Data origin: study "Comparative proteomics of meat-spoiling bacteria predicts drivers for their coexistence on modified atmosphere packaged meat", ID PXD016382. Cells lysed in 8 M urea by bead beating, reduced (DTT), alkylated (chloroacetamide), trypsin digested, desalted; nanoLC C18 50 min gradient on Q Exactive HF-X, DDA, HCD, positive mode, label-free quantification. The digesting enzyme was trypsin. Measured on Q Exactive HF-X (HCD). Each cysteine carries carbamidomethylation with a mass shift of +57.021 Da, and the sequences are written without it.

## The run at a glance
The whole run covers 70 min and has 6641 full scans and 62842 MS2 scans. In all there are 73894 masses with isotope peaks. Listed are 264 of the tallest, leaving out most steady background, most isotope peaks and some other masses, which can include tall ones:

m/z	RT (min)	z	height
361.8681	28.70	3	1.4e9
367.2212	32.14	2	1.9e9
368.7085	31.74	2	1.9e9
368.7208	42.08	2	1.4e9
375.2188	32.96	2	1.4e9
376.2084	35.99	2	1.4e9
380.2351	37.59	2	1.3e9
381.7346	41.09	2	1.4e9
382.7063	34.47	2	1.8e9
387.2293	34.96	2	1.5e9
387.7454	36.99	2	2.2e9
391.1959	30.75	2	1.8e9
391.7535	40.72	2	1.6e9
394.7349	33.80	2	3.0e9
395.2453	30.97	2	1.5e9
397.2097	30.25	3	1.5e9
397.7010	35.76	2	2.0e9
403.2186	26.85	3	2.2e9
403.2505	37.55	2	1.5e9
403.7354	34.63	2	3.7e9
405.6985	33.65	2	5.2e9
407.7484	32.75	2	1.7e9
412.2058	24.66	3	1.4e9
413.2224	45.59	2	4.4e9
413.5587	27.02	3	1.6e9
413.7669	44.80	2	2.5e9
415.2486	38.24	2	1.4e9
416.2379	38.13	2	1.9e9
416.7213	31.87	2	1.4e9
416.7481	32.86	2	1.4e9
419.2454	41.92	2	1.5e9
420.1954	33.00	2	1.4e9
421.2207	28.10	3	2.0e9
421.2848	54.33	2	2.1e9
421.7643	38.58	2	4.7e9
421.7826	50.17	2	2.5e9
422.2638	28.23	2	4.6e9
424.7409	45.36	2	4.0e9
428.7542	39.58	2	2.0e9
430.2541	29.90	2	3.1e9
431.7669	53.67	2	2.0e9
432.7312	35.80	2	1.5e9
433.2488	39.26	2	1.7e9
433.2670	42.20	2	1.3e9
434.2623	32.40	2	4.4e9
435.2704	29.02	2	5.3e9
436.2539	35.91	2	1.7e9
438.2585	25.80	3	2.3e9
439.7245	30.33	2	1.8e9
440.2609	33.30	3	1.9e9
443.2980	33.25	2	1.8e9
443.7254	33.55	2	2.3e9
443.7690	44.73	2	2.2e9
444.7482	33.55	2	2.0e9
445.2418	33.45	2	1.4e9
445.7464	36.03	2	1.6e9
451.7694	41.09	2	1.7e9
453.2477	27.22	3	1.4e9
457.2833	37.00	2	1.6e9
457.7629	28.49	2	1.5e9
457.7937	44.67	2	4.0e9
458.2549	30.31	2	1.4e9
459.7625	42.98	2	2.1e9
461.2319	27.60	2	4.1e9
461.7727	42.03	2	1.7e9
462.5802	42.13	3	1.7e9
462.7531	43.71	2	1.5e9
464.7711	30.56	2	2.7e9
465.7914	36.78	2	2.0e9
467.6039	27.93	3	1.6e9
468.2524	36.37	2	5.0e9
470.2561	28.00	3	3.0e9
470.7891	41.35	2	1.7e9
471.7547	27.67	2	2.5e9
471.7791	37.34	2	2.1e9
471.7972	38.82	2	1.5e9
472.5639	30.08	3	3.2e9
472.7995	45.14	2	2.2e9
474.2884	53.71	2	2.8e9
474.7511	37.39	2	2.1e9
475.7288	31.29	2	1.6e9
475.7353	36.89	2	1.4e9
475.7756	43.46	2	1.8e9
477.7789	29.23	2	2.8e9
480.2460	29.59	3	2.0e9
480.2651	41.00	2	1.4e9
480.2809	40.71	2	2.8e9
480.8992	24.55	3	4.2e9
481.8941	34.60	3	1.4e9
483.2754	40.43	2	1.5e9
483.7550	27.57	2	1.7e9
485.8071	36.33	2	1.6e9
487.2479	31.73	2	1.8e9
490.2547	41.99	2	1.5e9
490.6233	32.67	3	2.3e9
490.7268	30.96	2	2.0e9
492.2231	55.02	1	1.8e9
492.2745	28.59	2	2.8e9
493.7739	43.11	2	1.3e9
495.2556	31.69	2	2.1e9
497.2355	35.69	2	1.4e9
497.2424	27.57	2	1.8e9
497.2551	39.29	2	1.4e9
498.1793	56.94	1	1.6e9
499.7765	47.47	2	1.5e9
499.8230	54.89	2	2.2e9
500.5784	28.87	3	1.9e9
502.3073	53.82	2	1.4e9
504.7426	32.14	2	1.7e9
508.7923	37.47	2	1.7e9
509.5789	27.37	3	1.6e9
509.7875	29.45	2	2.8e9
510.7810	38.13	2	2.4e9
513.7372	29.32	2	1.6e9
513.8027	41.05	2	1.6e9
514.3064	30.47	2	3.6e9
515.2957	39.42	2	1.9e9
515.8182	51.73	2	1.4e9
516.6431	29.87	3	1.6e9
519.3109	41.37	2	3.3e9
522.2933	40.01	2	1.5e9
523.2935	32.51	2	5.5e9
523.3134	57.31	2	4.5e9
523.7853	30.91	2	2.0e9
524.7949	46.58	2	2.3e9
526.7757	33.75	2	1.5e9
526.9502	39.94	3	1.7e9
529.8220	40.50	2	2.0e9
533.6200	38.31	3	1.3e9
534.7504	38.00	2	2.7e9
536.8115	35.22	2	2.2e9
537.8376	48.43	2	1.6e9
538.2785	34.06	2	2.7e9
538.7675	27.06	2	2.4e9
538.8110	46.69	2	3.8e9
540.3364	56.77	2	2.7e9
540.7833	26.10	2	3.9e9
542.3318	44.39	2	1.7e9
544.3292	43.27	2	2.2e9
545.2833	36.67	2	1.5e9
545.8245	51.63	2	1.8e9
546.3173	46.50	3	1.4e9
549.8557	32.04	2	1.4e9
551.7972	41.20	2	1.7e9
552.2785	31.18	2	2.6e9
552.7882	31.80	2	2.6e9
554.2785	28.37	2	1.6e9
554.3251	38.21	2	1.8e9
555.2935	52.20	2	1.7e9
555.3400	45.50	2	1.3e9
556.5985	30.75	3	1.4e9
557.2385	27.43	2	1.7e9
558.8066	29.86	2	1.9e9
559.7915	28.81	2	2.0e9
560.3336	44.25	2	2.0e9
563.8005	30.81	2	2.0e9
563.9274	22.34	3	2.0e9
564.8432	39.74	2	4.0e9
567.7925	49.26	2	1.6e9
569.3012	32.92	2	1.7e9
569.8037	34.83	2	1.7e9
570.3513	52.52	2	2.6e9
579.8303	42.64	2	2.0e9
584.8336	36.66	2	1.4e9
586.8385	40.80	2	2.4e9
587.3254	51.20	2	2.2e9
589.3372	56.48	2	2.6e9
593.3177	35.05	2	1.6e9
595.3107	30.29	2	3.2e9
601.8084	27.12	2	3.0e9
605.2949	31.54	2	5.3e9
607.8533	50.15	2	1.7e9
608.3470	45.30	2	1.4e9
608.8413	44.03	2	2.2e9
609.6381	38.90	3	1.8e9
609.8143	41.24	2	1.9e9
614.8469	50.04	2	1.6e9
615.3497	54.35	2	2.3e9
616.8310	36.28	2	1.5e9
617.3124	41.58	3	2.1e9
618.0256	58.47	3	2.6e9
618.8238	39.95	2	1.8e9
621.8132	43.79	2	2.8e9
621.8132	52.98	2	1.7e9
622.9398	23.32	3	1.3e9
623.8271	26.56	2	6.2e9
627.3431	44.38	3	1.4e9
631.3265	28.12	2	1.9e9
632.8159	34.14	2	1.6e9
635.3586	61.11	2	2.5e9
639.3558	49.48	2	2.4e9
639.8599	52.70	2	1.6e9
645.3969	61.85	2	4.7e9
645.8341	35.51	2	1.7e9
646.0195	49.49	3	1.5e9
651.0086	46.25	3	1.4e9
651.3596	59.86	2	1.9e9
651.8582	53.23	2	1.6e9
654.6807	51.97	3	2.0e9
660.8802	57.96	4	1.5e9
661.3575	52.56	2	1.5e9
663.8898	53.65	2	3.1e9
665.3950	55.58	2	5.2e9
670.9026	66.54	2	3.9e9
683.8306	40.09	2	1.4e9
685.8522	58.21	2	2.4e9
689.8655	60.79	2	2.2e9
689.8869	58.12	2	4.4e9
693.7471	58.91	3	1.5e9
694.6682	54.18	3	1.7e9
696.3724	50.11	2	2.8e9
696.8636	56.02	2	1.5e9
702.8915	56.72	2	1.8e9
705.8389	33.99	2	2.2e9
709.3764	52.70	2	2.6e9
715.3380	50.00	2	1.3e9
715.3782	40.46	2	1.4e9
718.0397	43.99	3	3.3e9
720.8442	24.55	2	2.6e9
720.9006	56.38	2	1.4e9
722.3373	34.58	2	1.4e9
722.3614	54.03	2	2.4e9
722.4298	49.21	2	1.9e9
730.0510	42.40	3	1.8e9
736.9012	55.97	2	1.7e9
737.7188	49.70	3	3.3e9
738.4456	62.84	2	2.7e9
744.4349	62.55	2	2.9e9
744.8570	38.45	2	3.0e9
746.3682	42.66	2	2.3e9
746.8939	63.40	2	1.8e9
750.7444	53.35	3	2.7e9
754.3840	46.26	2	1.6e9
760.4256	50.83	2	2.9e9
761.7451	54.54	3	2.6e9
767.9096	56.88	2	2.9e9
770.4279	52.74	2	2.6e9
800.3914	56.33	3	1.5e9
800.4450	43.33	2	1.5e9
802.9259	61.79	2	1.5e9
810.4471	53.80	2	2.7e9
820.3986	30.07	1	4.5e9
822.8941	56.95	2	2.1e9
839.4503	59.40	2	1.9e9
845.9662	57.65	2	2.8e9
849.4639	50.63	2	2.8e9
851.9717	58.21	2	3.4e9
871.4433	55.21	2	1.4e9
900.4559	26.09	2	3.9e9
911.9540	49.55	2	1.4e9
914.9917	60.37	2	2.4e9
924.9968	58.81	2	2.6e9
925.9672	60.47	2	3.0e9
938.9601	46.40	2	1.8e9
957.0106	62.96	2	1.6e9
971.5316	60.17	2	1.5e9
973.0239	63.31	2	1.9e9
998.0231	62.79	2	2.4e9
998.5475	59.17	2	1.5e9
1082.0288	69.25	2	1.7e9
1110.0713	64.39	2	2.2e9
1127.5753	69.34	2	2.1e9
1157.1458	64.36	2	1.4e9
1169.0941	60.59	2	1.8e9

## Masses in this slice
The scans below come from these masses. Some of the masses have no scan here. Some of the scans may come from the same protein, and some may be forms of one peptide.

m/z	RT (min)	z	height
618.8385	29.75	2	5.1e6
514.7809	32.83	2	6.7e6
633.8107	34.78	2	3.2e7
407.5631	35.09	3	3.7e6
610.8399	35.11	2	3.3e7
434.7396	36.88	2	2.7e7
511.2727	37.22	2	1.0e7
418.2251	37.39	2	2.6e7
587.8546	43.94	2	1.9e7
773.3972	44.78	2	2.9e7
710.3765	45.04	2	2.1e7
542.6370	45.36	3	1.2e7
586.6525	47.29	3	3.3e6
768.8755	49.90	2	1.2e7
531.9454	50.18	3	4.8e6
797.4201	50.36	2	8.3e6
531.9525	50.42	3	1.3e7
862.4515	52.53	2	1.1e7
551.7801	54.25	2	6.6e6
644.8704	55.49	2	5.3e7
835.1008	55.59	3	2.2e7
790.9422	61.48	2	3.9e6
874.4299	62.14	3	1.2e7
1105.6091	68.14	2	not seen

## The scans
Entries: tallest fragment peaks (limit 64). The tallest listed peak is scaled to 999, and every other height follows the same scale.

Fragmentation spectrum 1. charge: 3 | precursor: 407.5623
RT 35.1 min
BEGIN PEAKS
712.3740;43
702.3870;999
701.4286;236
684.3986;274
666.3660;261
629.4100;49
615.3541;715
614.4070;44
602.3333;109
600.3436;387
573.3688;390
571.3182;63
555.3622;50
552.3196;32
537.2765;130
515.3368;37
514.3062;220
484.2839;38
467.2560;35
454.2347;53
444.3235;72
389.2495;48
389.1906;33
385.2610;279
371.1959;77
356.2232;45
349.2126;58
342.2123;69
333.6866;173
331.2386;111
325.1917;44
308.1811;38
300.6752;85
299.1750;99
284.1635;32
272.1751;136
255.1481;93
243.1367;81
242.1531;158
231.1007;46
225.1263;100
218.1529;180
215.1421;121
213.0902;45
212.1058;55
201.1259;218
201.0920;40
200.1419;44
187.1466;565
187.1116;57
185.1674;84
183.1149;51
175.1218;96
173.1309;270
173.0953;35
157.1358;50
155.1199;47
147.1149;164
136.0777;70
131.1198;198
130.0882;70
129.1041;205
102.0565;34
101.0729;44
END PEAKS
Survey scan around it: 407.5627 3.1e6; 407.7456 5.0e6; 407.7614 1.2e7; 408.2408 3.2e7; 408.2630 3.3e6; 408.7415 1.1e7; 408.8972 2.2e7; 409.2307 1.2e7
Call: AKLEEIGMTTK 0.90
Peaks accounted for: immonium E = 102.06 | y1-H2O = 129.10 | y1-NH3 = 130.09 | y1 = 147.11 | b2-NH3 = 183.11 | b2 = 200.14 | y3 = 349.21 | y5 = 537.28 | b5 = 571.32 | b6 = 684.40

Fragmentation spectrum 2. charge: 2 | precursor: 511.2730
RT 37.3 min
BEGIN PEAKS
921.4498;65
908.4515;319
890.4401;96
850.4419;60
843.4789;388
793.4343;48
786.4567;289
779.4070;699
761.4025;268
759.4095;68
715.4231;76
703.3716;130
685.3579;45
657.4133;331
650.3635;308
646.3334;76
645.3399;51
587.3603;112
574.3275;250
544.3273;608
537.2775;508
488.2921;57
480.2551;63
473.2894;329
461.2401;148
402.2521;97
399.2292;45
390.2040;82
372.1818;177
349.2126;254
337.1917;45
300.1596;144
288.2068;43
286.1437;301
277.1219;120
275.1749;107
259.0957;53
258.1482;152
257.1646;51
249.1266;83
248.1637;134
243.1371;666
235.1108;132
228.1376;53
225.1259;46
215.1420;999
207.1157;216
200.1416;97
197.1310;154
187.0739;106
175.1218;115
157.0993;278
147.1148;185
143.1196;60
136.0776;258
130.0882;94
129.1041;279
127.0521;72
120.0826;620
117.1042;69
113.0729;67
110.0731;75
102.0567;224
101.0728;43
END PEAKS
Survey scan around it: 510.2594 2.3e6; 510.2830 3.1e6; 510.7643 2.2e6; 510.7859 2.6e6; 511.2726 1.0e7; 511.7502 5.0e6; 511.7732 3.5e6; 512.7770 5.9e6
Against scan 1, the neutral mass is about 199.13 Da lighter. Shared peaks include that scan's y1, y3 and y5. Shifted by that mass: scan 1's b5 to 372.18 (b3 here).
Call: LEEIGMTTK 0.99
Peaks accounted for: immonium E = 102.06 | y1-H2O = 129.10 | y1-NH3 = 130.09 | y1 = 147.11 | a2 = 215.14 | b2-H2O = 225.13 | b2 = 243.14 | y2 = 248.16 | int. EIG = 300.16 | y3 = 349.21 | b3 = 372.18 | y7++ = 390.20 | y4 = 480.26 | y5 = 537.28 | y6 = 650.36 | y7-H2O = 761.40 | y7 = 779.41 | y8-H2O = 890.44 | y8 = 908.45
Likely co-fragmented peptide: GDFELADQK [z=2] - y2 = 275.17 | y4 = 461.24 | y5 = 574.33 | y6 = 703.37 | y7 = 850.44

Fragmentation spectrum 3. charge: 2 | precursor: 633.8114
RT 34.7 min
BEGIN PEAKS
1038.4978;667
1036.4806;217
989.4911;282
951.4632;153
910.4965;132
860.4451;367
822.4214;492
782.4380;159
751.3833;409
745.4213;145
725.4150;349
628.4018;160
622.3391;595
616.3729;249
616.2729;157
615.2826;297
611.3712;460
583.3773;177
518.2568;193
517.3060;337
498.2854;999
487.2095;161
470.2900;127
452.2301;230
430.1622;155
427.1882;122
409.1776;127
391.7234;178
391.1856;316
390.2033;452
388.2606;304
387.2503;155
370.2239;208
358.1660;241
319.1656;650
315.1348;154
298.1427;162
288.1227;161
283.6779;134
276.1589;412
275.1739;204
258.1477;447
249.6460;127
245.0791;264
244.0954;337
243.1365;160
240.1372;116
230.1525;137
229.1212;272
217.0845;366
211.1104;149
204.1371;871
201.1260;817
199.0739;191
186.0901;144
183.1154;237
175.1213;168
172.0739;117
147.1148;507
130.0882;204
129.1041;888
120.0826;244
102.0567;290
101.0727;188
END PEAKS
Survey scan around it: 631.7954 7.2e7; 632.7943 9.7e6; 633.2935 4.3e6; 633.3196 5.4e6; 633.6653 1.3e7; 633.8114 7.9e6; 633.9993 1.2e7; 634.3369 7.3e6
Call: EVSEAEGINYR 0.99
Peaks accounted for: a1 = 102.06 | y1 = 175.12 | a2 = 201.13 | b2-H2O = 211.11 | b2 = 229.12 | int. SEA = 288.12 | b3-H2O = 298.14 | b4-H2O = 427.19 | y3 = 452.23 | y5 = 622.34 | y6 = 751.38 | y7 = 822.42 | y8 = 951.46 | y9 = 1038.50
Likely co-fragmented peptide: RVNQLNGQEDEVELQK [z=3] - y1 = 147.11 | y2 = 275.17 | b3 = 370.22 | y3 = 388.26 | b4 = 498.29 | y4 = 517.31 | b5 = 611.37 | y5 = 616.37 | b6 = 725.42 | y6 = 745.42 | b7 = 782.44 | y7 = 860.45 | b8 = 910.50 | y8 = 989.49

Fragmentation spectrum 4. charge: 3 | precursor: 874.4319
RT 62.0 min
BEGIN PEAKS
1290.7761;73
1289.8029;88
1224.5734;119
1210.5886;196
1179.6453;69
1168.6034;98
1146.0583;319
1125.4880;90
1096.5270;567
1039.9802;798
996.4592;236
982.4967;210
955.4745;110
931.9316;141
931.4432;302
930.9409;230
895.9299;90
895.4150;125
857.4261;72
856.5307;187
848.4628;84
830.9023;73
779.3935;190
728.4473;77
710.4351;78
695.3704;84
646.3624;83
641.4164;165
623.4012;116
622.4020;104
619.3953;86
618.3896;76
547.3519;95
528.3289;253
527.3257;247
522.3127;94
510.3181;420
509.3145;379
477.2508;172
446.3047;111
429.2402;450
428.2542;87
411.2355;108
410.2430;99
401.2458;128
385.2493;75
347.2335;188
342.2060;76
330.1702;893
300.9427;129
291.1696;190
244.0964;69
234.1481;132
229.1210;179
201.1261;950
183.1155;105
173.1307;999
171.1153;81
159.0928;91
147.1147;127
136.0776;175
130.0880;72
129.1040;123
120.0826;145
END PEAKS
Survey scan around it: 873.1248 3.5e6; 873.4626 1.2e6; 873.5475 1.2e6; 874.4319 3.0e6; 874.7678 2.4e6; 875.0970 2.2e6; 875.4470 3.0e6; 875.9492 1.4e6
Call: SLEVISMAEEEGSRFPYAFWGSK with an M+1 precursor 0.99
Peaks accounted for: immonium F = 120.08 | y1-H2O = 129.10 | y1-NH3 = 130.09 | immonium Y = 136.08 | y1 = 147.11 | immonium W = 159.09 | a2 = 173.13 | b2-H2O = 183.12 | b2 = 201.13 | int. EV = 229.12 | y2 = 234.15 | y3 = 291.17 | b3 = 330.17 | int. LEV = 342.21 | a4 = 401.25 | b4 = 429.24 | y4 = 477.25 | y14++ = 830.90 | y16++ = 930.94 | y16++ iso1 = 931.44 | y8 = 955.47 | y17++ = 996.46 | y18++ = 1039.98 | y19++ = 1096.53 | y20++ = 1146.06 | y21++ = 1210.59

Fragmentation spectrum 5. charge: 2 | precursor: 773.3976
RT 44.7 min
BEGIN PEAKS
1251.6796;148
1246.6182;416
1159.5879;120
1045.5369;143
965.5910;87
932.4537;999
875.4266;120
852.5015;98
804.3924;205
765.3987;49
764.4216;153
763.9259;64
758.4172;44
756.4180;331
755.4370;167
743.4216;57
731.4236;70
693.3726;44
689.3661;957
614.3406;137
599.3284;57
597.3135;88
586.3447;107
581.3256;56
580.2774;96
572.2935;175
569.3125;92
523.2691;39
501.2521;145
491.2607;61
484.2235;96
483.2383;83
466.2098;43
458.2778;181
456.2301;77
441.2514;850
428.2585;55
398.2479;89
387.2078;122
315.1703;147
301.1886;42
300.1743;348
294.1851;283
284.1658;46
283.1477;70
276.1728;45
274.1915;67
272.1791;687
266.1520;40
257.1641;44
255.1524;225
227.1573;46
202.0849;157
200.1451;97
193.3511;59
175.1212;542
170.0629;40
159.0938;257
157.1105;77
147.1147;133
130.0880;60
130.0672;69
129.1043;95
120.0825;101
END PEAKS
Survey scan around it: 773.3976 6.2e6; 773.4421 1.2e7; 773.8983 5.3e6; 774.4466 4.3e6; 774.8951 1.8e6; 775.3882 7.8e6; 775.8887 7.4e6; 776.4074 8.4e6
Call: WLSNIGADPTGGTTR 0.99
Peaks accounted for: y1-H2O = 157.11 | immonium W = 159.09 | y1 = 175.12 | int. SN = 202.08 | a2 = 272.18 | y2 = 276.17 | b2 = 300.17 | int. LSN = 315.17 | b3 = 387.21 | int. LSNI = 428.26 | b4-H2O = 483.24 | b4-NH3 = 484.22 | y5 = 491.26 | b4 = 501.25 | y11++ = 523.27 | a5 = 586.34 | b5-NH3 = 597.31 | b5 = 614.34 | y7 = 689.37 | y8 = 804.39 | y9 = 875.43 | y10 = 932.45 | y11 = 1045.54 | y12 = 1159.59 | y13 = 1246.62
Likely co-fragmented peptide: RPVVGETIIGNDFK [z=2] - y1 = 147.11 | y2 = 294.19 | y5 = 580.28 | b8 = 852.50 | b9 = 965.59 | b12 = 1251.68

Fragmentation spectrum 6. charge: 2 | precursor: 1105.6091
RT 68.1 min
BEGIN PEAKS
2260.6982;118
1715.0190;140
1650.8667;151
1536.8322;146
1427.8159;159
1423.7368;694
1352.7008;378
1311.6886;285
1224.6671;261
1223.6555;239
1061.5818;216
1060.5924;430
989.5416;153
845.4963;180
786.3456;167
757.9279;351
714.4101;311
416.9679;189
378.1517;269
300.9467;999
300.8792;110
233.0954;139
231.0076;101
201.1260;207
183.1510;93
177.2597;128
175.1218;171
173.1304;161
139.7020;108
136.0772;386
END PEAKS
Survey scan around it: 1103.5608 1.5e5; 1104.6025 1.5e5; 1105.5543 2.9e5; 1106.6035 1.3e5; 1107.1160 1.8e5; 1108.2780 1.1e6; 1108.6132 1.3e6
Call: no peptide assigned

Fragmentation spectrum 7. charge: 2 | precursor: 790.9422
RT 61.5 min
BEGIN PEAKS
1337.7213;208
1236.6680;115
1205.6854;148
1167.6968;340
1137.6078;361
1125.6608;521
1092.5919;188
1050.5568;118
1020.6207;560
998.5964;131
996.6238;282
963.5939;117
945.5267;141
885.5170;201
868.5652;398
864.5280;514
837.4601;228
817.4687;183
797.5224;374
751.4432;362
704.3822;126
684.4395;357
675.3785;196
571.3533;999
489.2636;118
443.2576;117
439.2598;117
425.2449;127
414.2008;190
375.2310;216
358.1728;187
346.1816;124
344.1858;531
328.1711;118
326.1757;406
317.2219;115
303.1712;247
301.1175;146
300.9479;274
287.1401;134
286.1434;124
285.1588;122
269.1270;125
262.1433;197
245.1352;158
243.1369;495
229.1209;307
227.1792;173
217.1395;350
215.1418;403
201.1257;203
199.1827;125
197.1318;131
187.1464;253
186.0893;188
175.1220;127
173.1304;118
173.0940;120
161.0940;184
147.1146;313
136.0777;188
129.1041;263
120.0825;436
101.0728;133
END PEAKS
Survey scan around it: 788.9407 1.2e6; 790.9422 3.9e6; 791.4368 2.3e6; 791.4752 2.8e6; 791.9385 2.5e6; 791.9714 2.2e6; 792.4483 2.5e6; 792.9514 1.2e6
Call: LDGQFGVLSAYLAVK 0.90
Peaks accounted for: immonium Q = 101.07 | immonium F = 120.08 | y1-H2O = 129.10 | immonium Y = 136.08 | y1 = 147.11 | a2 = 201.13 | b2 = 229.12 | b3 = 286.14 | int. DGQ = 301.12 | y3 = 317.22 | b4 = 414.20 | y7 = 751.44 | y8 = 864.53 | y9 = 963.59 | y10 = 1020.62 | y11 = 1167.70
Likely co-fragmented peptide: LETIEQAILPVIDK [z=2] - b2 = 243.14 | y2 = 262.14 | b3 = 344.19 | y3 = 375.23 | y5 = 571.35 | y6 = 684.44 | y7 = 797.52 | y8 = 868.57 | y9 = 996.62 | y10 = 1125.66

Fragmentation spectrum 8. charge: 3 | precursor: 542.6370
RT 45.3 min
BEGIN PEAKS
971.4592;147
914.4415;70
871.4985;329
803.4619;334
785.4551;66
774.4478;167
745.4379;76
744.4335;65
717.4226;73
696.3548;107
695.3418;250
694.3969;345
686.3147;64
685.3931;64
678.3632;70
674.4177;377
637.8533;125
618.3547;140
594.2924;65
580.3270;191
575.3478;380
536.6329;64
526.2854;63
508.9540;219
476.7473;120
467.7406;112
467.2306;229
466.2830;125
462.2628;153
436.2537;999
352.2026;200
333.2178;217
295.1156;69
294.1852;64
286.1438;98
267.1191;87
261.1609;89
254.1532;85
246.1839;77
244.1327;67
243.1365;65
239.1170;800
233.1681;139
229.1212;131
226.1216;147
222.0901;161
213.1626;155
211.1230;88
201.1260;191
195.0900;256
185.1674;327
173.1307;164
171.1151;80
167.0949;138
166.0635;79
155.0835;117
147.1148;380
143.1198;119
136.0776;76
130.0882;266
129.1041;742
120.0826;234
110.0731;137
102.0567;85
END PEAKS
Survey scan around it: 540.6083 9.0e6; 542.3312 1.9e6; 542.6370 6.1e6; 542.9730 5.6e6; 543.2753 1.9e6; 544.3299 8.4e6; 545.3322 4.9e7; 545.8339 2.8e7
Call: THLDLDKEVLESVK 0.99
Peaks accounted for: immonium E = 102.06 | immonium H = 110.07 | y1-H2O = 129.10 | y1-NH3 = 130.09 | y1 = 147.11 | int. VL-CO = 185.17 | int. LD-CO = 201.13 | a2 = 211.12 | int. VL = 213.16 | int. LD = 229.12 | b2 = 239.12 | int. LE = 243.14 | int. DK = 244.13 | y2 = 246.18 | y3 = 333.22 | b3 = 352.20 | y4 = 462.26 | y8++ = 466.28 | b4 = 467.23 | b8-H2O++ = 467.74 | b8++ = 476.75 | y13+++ = 508.95 | b9++ = 526.29 | parent-H2O+++ = 536.63 | y5 = 575.35 | y11++ = 637.85 | y6 = 674.42 | y12-H2O++ = 685.39 | y12++ = 694.40 | b6 = 695.34 | y7-H2O = 785.46 | y7 = 803.46

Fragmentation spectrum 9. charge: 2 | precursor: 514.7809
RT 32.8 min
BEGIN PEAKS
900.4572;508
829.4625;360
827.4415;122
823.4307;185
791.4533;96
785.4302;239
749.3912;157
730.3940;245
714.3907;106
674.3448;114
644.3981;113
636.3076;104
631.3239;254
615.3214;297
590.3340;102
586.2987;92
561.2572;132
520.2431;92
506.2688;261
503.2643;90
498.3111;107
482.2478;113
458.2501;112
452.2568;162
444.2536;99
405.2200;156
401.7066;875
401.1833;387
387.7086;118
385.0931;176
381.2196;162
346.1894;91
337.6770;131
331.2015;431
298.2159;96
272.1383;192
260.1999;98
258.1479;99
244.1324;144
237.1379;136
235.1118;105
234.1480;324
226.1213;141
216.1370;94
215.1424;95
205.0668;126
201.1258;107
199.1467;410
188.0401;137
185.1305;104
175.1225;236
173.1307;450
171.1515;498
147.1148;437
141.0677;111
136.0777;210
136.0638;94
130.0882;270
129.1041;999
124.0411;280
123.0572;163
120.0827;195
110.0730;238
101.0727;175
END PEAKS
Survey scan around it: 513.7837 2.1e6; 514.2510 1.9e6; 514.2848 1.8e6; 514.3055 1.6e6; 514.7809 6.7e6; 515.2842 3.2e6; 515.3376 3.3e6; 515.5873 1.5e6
Call: KDAVYAFSK 0.99
Peaks accounted for: immonium F = 120.08 | y1-H2O = 129.10 | y1-NH3 = 130.09 | immonium Y = 136.08 | y1 = 147.11 | a2 = 216.14 | b2-H2O = 226.12 | y2 = 234.15 | b2 = 244.13 | y3 = 381.22 | int. AVYA = 405.22 | y4 = 452.26 | parent-NH3++ = 506.27 | y5 = 615.32 | y6 = 714.39 | y7 = 785.43 | y8 = 900.46

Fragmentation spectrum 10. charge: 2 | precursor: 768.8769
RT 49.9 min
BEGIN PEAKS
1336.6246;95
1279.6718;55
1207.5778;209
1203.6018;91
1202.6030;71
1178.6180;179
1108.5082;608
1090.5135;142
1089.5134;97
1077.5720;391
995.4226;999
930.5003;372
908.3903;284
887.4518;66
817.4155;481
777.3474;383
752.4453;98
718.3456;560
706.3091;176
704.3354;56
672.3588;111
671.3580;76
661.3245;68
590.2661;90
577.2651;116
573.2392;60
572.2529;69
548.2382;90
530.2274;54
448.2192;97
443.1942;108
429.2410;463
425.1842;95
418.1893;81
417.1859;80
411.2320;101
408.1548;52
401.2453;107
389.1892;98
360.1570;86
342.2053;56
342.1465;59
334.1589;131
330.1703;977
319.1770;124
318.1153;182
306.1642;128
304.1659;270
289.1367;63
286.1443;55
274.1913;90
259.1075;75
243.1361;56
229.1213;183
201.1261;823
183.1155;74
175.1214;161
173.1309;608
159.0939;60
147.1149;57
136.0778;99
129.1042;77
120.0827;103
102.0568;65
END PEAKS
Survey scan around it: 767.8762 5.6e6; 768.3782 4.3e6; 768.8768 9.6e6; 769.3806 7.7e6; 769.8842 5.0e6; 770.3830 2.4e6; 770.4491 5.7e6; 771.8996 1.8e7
Call: SLEVISMAEEEGSR 0.99
Peaks accounted for: immonium E = 102.06 | a2 = 173.13 | y1 = 175.12 | b2-H2O = 183.12 | b2 = 201.13 | int. EV = 229.12 | int. LE = 243.14 | y3 = 319.18 | b3 = 330.17 | int. LEV = 342.21 | a4 = 401.25 | b4-H2O = 411.23 | b4 = 429.24 | y4 = 448.22 | y5 = 577.27 | y6 = 706.31 | y7 = 777.35 | y8 = 908.39 | y9 = 995.42 | y10 = 1108.51 | y11 = 1207.58 | y12 = 1336.62
Likely co-fragmented peptide: SGNTTFIVGIEDER [z=2] - b3 = 259.11 | y2 = 304.17 | b4 = 360.16 | y4 = 548.24 | y5 = 661.32 | y6 = 718.35 | y7 = 817.42 | y8 = 930.50 | y9 = 1077.57 | y10 = 1178.62 | y11 = 1279.67

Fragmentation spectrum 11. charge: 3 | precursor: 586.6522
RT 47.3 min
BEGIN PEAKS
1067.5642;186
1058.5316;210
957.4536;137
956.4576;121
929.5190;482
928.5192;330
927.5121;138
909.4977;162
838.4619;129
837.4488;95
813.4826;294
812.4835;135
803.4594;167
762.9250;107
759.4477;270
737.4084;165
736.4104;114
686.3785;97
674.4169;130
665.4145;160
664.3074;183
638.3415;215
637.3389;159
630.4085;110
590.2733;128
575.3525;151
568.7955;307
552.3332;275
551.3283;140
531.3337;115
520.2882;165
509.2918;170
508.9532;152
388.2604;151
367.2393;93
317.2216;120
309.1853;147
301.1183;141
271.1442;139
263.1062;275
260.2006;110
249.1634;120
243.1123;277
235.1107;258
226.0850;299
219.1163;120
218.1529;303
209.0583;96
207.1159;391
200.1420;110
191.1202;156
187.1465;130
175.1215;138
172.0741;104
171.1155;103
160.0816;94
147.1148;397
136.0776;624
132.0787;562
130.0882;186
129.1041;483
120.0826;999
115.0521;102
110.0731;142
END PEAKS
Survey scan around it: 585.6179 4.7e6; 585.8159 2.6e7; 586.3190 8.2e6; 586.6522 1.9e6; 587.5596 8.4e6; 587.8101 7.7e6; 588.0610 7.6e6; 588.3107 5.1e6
Call: MTHLDLDKEVLESVK with an M+1 precursor 0.55
Peaks accounted for: immonium H = 110.07 | y1-NH3 = 130.09 | y1 = 147.11 | y6 = 674.42 | y13++ = 762.93 | y7 = 803.46

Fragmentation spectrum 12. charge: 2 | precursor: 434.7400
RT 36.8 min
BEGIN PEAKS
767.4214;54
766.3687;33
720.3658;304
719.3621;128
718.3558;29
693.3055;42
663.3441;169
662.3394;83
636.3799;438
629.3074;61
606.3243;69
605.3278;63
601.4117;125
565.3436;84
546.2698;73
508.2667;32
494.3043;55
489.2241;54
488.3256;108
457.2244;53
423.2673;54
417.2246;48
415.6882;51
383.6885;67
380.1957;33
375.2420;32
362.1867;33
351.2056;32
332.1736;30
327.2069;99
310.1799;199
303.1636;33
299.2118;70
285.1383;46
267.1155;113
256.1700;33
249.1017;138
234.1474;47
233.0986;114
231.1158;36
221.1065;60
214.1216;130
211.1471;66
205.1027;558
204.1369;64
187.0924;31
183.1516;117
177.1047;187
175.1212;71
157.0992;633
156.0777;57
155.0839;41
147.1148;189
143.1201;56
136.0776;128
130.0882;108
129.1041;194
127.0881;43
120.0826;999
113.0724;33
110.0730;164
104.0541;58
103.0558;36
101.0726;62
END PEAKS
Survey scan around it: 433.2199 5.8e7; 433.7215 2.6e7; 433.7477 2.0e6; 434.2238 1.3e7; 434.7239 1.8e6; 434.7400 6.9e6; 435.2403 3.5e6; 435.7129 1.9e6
Call: TMAAALYK 0.99
Peaks accounted for: immonium M = 104.05 | y1-H2O = 129.10 | y1-NH3 = 130.09 | immonium Y = 136.08 | y1 = 147.11 | a2 = 205.10 | int. AAA = 214.12 | b2 = 233.10 | int. AAL = 256.17 | y2 = 310.18 | int. AAAL = 327.21 | y3 = 423.27 | y4 = 494.30 | y5 = 565.34 | y6 = 636.38 | y7 = 767.42

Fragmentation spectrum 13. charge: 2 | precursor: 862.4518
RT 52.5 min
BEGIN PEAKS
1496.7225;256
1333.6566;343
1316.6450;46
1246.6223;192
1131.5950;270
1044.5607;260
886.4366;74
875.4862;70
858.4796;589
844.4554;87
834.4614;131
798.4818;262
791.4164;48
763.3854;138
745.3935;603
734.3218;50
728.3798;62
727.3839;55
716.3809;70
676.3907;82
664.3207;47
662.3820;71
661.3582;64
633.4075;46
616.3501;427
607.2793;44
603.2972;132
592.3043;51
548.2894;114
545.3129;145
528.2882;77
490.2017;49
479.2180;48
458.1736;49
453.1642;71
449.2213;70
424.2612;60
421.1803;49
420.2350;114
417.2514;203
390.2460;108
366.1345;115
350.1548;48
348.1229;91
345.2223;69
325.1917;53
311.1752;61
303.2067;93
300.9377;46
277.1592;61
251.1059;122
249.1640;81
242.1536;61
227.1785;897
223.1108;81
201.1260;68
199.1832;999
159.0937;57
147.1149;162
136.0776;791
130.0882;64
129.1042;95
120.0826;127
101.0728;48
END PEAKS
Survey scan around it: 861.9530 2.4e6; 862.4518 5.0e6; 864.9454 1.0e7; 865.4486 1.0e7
Call: LLYSDSWLEAQNGVK with an M+1 precursor 0.99
Peaks accounted for: immonium Q = 101.07 | y1-H2O = 129.10 | y1-NH3 = 130.09 | immonium Y = 136.08 | y1 = 147.11 | immonium W = 159.09 | a2 = 199.18 | int. YS-CO = 223.11 | b2 = 227.18 | int. LY-CO = 249.16 | int. YS = 251.11 | int. LY = 277.16 | y3 = 303.21 | int. YSD-H2O = 348.12 | int. YSD = 366.13 | b3 = 390.25 | y4 = 417.25 | int. YSDS = 453.16 | int. LYSD = 479.22 | y5-NH3 = 528.29 | y5 = 545.31 | b5 = 592.30 | y6 = 616.35 | y7-H2O = 727.38 | y7 = 745.39 | y8 = 858.48 | y9 = 1044.56 | y10 = 1131.60 | y11 = 1246.62 | y12 = 1333.66 | y13 = 1496.72

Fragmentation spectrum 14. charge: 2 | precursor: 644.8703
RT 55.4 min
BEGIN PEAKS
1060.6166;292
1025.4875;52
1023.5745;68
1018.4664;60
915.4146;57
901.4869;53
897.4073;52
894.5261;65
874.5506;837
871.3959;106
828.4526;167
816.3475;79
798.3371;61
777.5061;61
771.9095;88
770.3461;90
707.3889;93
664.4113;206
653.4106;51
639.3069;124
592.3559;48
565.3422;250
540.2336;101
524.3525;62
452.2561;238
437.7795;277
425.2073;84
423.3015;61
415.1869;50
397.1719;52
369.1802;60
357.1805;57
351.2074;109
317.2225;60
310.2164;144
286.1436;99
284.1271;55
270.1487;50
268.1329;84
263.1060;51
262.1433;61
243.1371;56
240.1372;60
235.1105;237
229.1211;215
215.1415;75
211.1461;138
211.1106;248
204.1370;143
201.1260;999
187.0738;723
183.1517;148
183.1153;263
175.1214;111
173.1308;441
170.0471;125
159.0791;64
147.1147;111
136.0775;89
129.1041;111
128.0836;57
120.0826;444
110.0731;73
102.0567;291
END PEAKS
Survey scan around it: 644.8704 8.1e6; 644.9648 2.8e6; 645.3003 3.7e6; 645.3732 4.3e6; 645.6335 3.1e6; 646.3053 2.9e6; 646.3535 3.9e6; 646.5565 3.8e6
Call: EVGEPLVLTFGK 0.99
Peaks accounted for: a1 = 102.06 | immonium F = 120.08 | y1-H2O = 129.10 | y1 = 147.11 | int. GE-CO = 159.08 | int. PL-CO = 183.15 | int. GE = 187.07 | a2 = 201.13 | y2 = 204.14 | b2-H2O = 211.11 | int. PL = 211.15 | int. LT = 215.14 | b2 = 229.12 | b3-H2O = 268.13 | int. GEP = 284.13 | b3 = 286.14 | int. PLV = 310.22 | y3 = 351.21 | b4 = 415.19 | int. PLVL = 423.30 | y8++ = 437.78 | y4 = 452.26 | int. PLVLT = 524.35 | y5 = 565.34 | y6 = 664.41 | y8 = 874.55 | y10 = 1060.62

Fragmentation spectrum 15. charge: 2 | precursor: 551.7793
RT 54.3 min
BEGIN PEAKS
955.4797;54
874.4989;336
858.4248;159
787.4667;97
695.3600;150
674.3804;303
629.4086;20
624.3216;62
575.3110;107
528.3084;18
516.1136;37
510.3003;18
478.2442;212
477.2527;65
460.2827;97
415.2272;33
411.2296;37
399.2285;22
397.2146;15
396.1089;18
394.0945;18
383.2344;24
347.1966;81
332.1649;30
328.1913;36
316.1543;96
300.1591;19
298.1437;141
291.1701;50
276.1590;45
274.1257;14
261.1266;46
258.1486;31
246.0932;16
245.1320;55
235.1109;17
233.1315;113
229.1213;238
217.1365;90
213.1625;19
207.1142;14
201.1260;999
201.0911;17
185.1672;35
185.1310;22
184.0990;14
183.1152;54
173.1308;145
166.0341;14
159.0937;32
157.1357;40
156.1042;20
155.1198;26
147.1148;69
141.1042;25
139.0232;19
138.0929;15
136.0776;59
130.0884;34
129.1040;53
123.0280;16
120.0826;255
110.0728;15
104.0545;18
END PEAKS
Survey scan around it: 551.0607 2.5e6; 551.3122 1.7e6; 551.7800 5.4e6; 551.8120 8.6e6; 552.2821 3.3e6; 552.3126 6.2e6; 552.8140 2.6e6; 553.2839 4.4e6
Call: FPYAFWGSK 0.99
Peaks accounted for: immonium F = 120.08 | y1-H2O = 129.10 | y1-NH3 = 130.09 | immonium Y = 136.08 | y1 = 147.11 | immonium W = 159.09 | a2 = 217.14 | b2 = 245.13 | y3 = 291.17 | int. PYA = 332.16 | y4 = 477.25 | y8++ = 478.24 | y5 = 624.32 | y6 = 695.36 | y7 = 858.42 | y8 = 955.48
Likely co-fragmented peptide: DLSIVDLAEK [z=2] - b2 = 229.12 | y2 = 276.16 | b3 = 316.15 | y3 = 347.20 | y4 = 460.28 | b5 = 528.31 | y5 = 575.31 | y6 = 674.38 | y7 = 787.47 | y8 = 874.50

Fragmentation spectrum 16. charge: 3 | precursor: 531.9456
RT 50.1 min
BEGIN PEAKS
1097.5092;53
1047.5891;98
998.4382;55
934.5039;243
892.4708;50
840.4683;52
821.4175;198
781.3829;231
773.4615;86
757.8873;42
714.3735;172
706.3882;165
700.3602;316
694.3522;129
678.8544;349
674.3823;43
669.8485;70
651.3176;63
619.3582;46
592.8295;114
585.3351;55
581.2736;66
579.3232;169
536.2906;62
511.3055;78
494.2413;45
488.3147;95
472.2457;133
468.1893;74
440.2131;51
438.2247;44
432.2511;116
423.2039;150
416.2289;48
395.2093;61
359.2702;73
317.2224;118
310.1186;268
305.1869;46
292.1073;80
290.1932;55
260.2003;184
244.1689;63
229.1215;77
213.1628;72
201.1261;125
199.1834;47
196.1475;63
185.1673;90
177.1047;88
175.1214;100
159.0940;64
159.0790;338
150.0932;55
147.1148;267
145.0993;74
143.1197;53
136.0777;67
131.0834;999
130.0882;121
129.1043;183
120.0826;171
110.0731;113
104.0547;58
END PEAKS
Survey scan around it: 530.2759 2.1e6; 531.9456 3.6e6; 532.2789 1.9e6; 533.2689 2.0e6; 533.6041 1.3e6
Call: KEDVIDISDFN(deam)GIK 0.99
Peaks accounted for: immonium F = 120.08 | y1-H2O = 129.10 | y1-NH3 = 130.09 | y1 = 147.11 | y2 = 260.20 | y3 = 317.22 | y4 = 432.25 | b4 = 472.25 | y5 = 579.32 | b5 = 585.34 | y6 = 694.35 | b6 = 700.36 | y7 = 781.38

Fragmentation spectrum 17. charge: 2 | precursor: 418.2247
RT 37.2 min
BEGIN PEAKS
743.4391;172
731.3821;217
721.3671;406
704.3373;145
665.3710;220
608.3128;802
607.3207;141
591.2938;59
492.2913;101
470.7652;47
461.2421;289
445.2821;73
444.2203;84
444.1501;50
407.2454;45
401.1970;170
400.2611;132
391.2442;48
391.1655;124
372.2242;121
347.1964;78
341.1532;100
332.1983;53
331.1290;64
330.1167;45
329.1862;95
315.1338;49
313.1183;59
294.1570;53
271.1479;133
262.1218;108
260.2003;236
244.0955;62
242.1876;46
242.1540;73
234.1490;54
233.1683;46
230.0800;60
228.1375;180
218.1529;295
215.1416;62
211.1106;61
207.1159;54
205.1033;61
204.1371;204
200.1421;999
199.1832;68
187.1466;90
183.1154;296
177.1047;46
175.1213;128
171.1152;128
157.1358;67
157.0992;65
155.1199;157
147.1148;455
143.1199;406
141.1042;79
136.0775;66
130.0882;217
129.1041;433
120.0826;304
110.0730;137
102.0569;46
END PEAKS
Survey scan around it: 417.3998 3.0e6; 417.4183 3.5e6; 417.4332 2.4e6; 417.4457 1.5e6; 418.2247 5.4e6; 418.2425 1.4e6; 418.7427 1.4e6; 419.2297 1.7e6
Call: NLFNEAK 0.99
Peaks accounted for: immonium E = 102.06 | immonium F = 120.08 | y1-H2O = 129.10 | y1-NH3 = 130.09 | y1 = 147.11 | a2 = 200.14 | b2-NH3 = 211.11 | y2 = 218.15 | b2 = 228.14 | int. NEA = 315.13 | y3-H2O = 329.19 | y3 = 347.20 | int. FNE = 391.17 | y4 = 461.24 | y5 = 608.31

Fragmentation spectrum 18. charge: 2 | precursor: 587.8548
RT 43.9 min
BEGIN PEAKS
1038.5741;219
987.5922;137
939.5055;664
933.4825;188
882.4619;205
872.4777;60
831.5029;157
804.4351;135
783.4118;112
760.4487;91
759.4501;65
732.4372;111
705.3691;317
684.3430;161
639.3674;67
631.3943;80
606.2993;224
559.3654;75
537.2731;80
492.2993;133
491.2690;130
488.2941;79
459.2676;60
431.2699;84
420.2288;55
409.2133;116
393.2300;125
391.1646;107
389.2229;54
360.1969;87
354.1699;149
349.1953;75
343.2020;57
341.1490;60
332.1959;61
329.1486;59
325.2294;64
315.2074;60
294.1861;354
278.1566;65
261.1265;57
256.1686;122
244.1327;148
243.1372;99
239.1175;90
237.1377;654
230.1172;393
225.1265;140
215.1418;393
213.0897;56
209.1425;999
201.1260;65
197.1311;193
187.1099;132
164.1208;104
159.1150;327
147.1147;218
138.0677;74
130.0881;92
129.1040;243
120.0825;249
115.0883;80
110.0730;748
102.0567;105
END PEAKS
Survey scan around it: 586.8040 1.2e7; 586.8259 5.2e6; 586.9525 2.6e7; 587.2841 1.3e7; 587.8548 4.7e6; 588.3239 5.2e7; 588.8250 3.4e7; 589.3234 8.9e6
Call: SVGVVTSIVGQK with an M+1 precursor 0.90
Peaks accounted for: y1-H2O = 129.10 | y1-NH3 = 130.09 | y1 = 147.11 | a2 = 159.12 | b2 = 187.11 | b3 = 244.13 | a4 = 315.21 | y3 = 332.20 | b4 = 343.20 | y4 = 431.27 | y7 = 732.44 | y8 = 831.50 | y10 = 987.59

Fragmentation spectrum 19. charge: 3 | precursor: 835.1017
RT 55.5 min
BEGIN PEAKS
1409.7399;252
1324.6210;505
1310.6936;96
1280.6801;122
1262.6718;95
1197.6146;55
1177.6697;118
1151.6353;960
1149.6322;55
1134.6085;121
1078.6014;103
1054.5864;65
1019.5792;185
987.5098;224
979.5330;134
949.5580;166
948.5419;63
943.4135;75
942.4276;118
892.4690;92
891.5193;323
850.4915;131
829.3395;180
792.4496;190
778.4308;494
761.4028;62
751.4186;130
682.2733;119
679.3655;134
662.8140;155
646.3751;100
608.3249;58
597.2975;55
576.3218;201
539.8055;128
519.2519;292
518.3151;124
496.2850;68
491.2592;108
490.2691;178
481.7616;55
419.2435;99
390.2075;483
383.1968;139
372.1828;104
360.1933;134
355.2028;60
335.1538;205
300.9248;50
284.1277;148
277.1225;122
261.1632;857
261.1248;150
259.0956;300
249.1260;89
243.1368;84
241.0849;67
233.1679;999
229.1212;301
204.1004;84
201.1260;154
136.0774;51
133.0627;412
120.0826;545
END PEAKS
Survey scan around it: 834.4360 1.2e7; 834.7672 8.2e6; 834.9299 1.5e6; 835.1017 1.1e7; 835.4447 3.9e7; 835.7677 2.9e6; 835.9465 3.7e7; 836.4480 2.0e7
Call: VEPKPNTVNVVPGEVLFTMDCR with an M+2 precursor 0.90
Peaks accounted for: immonium F = 120.08 | a2 = 201.13 | b2 = 229.12 | int. PGE = 284.13 | y2 = 335.15 | int. EPK = 355.20 | int. VPGE = 383.20 | b9-NH3++ = 481.76 | b9++ = 490.27 | int. PGEVL = 496.29 | b10++ = 539.81 | y11++ = 662.81 | y5 = 682.27 | y6 = 829.34 | y7 = 942.43 | b9 = 979.53 | b10 = 1078.60 | b11 = 1177.67 | y11 = 1324.62

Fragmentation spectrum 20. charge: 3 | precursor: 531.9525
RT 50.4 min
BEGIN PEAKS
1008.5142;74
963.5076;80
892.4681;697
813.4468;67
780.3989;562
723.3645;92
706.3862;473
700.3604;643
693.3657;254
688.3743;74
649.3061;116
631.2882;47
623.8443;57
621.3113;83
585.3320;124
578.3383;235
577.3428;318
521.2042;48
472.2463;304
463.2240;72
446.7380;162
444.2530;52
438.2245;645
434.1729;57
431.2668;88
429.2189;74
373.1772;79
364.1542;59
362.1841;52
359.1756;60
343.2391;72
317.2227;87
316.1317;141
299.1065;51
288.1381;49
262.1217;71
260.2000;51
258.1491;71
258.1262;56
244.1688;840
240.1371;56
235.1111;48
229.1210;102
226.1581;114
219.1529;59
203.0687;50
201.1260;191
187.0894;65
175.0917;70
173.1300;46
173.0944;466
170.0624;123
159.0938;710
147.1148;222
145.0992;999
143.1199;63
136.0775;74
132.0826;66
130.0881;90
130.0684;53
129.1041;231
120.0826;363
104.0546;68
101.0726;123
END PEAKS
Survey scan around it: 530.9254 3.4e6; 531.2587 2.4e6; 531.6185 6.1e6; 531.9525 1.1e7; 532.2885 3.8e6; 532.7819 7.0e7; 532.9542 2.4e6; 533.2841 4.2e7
Call: KEDVIDISDFNGIK with an M+1 precursor 0.99
Peaks accounted for: immonium F = 120.08 | y1-H2O = 129.10 | y1-NH3 = 130.09 | y1 = 147.11 | b3++ = 187.09 | b2-H2O = 240.14 | b2 = 258.15 | y2 = 260.20 | y3 = 317.22 | b3 = 373.18 | y4 = 431.27 | int. DFNG = 434.17 | a4 = 444.25 | int. ISDF = 463.22 | b4 = 472.25 | y5 = 578.34 | b5 = 585.33 | y6 = 693.37 | b6 = 700.36 | y7 = 780.40 | b7 = 813.45 | y9 = 1008.51

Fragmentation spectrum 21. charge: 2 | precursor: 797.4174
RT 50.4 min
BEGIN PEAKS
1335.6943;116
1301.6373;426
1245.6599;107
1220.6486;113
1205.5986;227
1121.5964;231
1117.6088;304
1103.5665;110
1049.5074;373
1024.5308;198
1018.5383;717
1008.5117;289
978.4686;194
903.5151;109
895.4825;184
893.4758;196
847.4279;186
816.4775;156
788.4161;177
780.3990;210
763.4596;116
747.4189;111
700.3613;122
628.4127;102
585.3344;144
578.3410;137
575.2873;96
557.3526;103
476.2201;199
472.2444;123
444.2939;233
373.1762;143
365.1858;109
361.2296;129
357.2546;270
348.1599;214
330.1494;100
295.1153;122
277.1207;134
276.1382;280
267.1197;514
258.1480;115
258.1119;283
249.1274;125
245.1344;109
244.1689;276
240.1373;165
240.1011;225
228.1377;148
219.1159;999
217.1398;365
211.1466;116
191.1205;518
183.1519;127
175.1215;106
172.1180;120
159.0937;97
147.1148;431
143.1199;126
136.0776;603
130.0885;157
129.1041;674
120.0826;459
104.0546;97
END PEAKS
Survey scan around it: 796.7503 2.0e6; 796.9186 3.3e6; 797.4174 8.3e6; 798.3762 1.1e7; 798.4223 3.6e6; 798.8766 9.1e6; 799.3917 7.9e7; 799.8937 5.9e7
Call: KEDVIDISDFNGIK with an M+1 precursor 0.90
Peaks accounted for: immonium F = 120.08 | y1-H2O = 129.10 | y1-NH3 = 130.09 | y1 = 147.11 | b2-H2O = 240.14 | b2 = 258.15 | b3 = 373.18 | b4 = 472.24 | y5 = 578.34 | b5 = 585.33 | b6 = 700.36 | y7 = 780.40 | parent-NH3++ = 788.42 | y8 = 893.48 | y9 = 1008.51 | y10 = 1121.60 | y12 = 1335.69

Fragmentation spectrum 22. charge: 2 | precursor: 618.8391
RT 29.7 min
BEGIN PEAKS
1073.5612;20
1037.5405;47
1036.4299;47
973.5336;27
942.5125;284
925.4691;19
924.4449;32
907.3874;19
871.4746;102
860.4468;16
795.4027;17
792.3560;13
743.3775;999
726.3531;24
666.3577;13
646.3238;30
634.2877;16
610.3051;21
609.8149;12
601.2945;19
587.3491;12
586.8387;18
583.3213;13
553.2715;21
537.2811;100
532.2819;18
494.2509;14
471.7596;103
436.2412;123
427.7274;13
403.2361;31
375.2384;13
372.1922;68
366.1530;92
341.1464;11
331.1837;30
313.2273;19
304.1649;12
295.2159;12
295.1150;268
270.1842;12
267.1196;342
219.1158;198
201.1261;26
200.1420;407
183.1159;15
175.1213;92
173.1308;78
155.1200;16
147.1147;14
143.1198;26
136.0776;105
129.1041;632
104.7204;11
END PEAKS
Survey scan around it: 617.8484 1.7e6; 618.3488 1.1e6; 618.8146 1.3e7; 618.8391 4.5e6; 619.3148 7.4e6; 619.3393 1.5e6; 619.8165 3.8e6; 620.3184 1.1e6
Compared with scan 1, the neutral mass is about 16.00 Da heavier. Recurring here: that scan's b2 and y1. Moved by the same mass: that scan's y5 to 553.27.
Call: AKLEEIGM(ox)TTK 0.90
Peaks accounted for: y1-H2O = 129.10 | y1 = 147.11 | b2-NH3 = 183.12 | b2 = 200.14 | b3-H2O = 295.22 | b3 = 313.23 | y5 = 553.27 | y10++ = 583.32 | parent-CH4SO++ = 586.84 | y6 = 666.36 | y7 = 795.40 | y8-CH4SO = 860.45 | y8 = 924.44 | y9-CH4SO = 973.53 | y9 = 1037.54

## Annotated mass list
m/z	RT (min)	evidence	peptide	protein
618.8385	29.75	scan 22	AKLEEIGM(ox)TTK	allC
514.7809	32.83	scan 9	KDAVYAFSK	allC
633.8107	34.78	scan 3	EVSEAEGINYR	allC
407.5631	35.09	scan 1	AKLEEIGMTTK	allC
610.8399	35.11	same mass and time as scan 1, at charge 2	AKLEEIGMTTK	allC
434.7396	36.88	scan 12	TMAAALYK	allC
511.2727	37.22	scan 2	LEEIGMTTK	allC
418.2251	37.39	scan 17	NLFNEAK	allC
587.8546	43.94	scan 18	SVGVVTSIVGQK with an M+1 precursor	allC
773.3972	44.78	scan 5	WLSNIGADPTGGTTR	allC
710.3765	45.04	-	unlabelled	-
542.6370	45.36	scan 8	THLDLDKEVLESVK	allC
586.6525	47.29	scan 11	MTHLDLDKEVLESVK with an M+1 precursor (uncertain)	allC, if the peptide is right
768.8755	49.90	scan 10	SLEVISMAEEEGSR	allC
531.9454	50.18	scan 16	KEDVIDISDFN(deam)GIK	allC
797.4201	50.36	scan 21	KEDVIDISDFNGIK with an M+1 precursor	allC
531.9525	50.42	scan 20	KEDVIDISDFNGIK with an M+1 precursor	allC
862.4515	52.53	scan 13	LLYSDSWLEAQNGVK with an M+1 precursor	allC
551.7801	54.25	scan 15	FPYAFWGSK	allC
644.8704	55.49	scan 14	EVGEPLVLTFGK	allC
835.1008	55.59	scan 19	VEPKPNTVNVVPGEVLFTMDCR with an M+2 precursor	allC
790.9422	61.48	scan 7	LDGQFGVLSAYLAVK	allC
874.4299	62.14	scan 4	SLEVISMAEEEGSRFPYAFWGSK with an M+1 precursor	allC
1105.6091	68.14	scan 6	unlabelled	-

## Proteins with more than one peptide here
- Scans 1, 2, 3, 4, 5, 7, 8, 9, 10, 12, 13, 14, 15, 16, 17, 18, 19, 20, 21 and 22: 17 peptides of Allantoate deiminase (allC, A0AAW9JR08). These scans cover residues 2-56, 92-106, 118-161, 204-215, 237-245, 256-289, 341-351 and 400-407 of its 412 residues. Scan 11 may belong here too.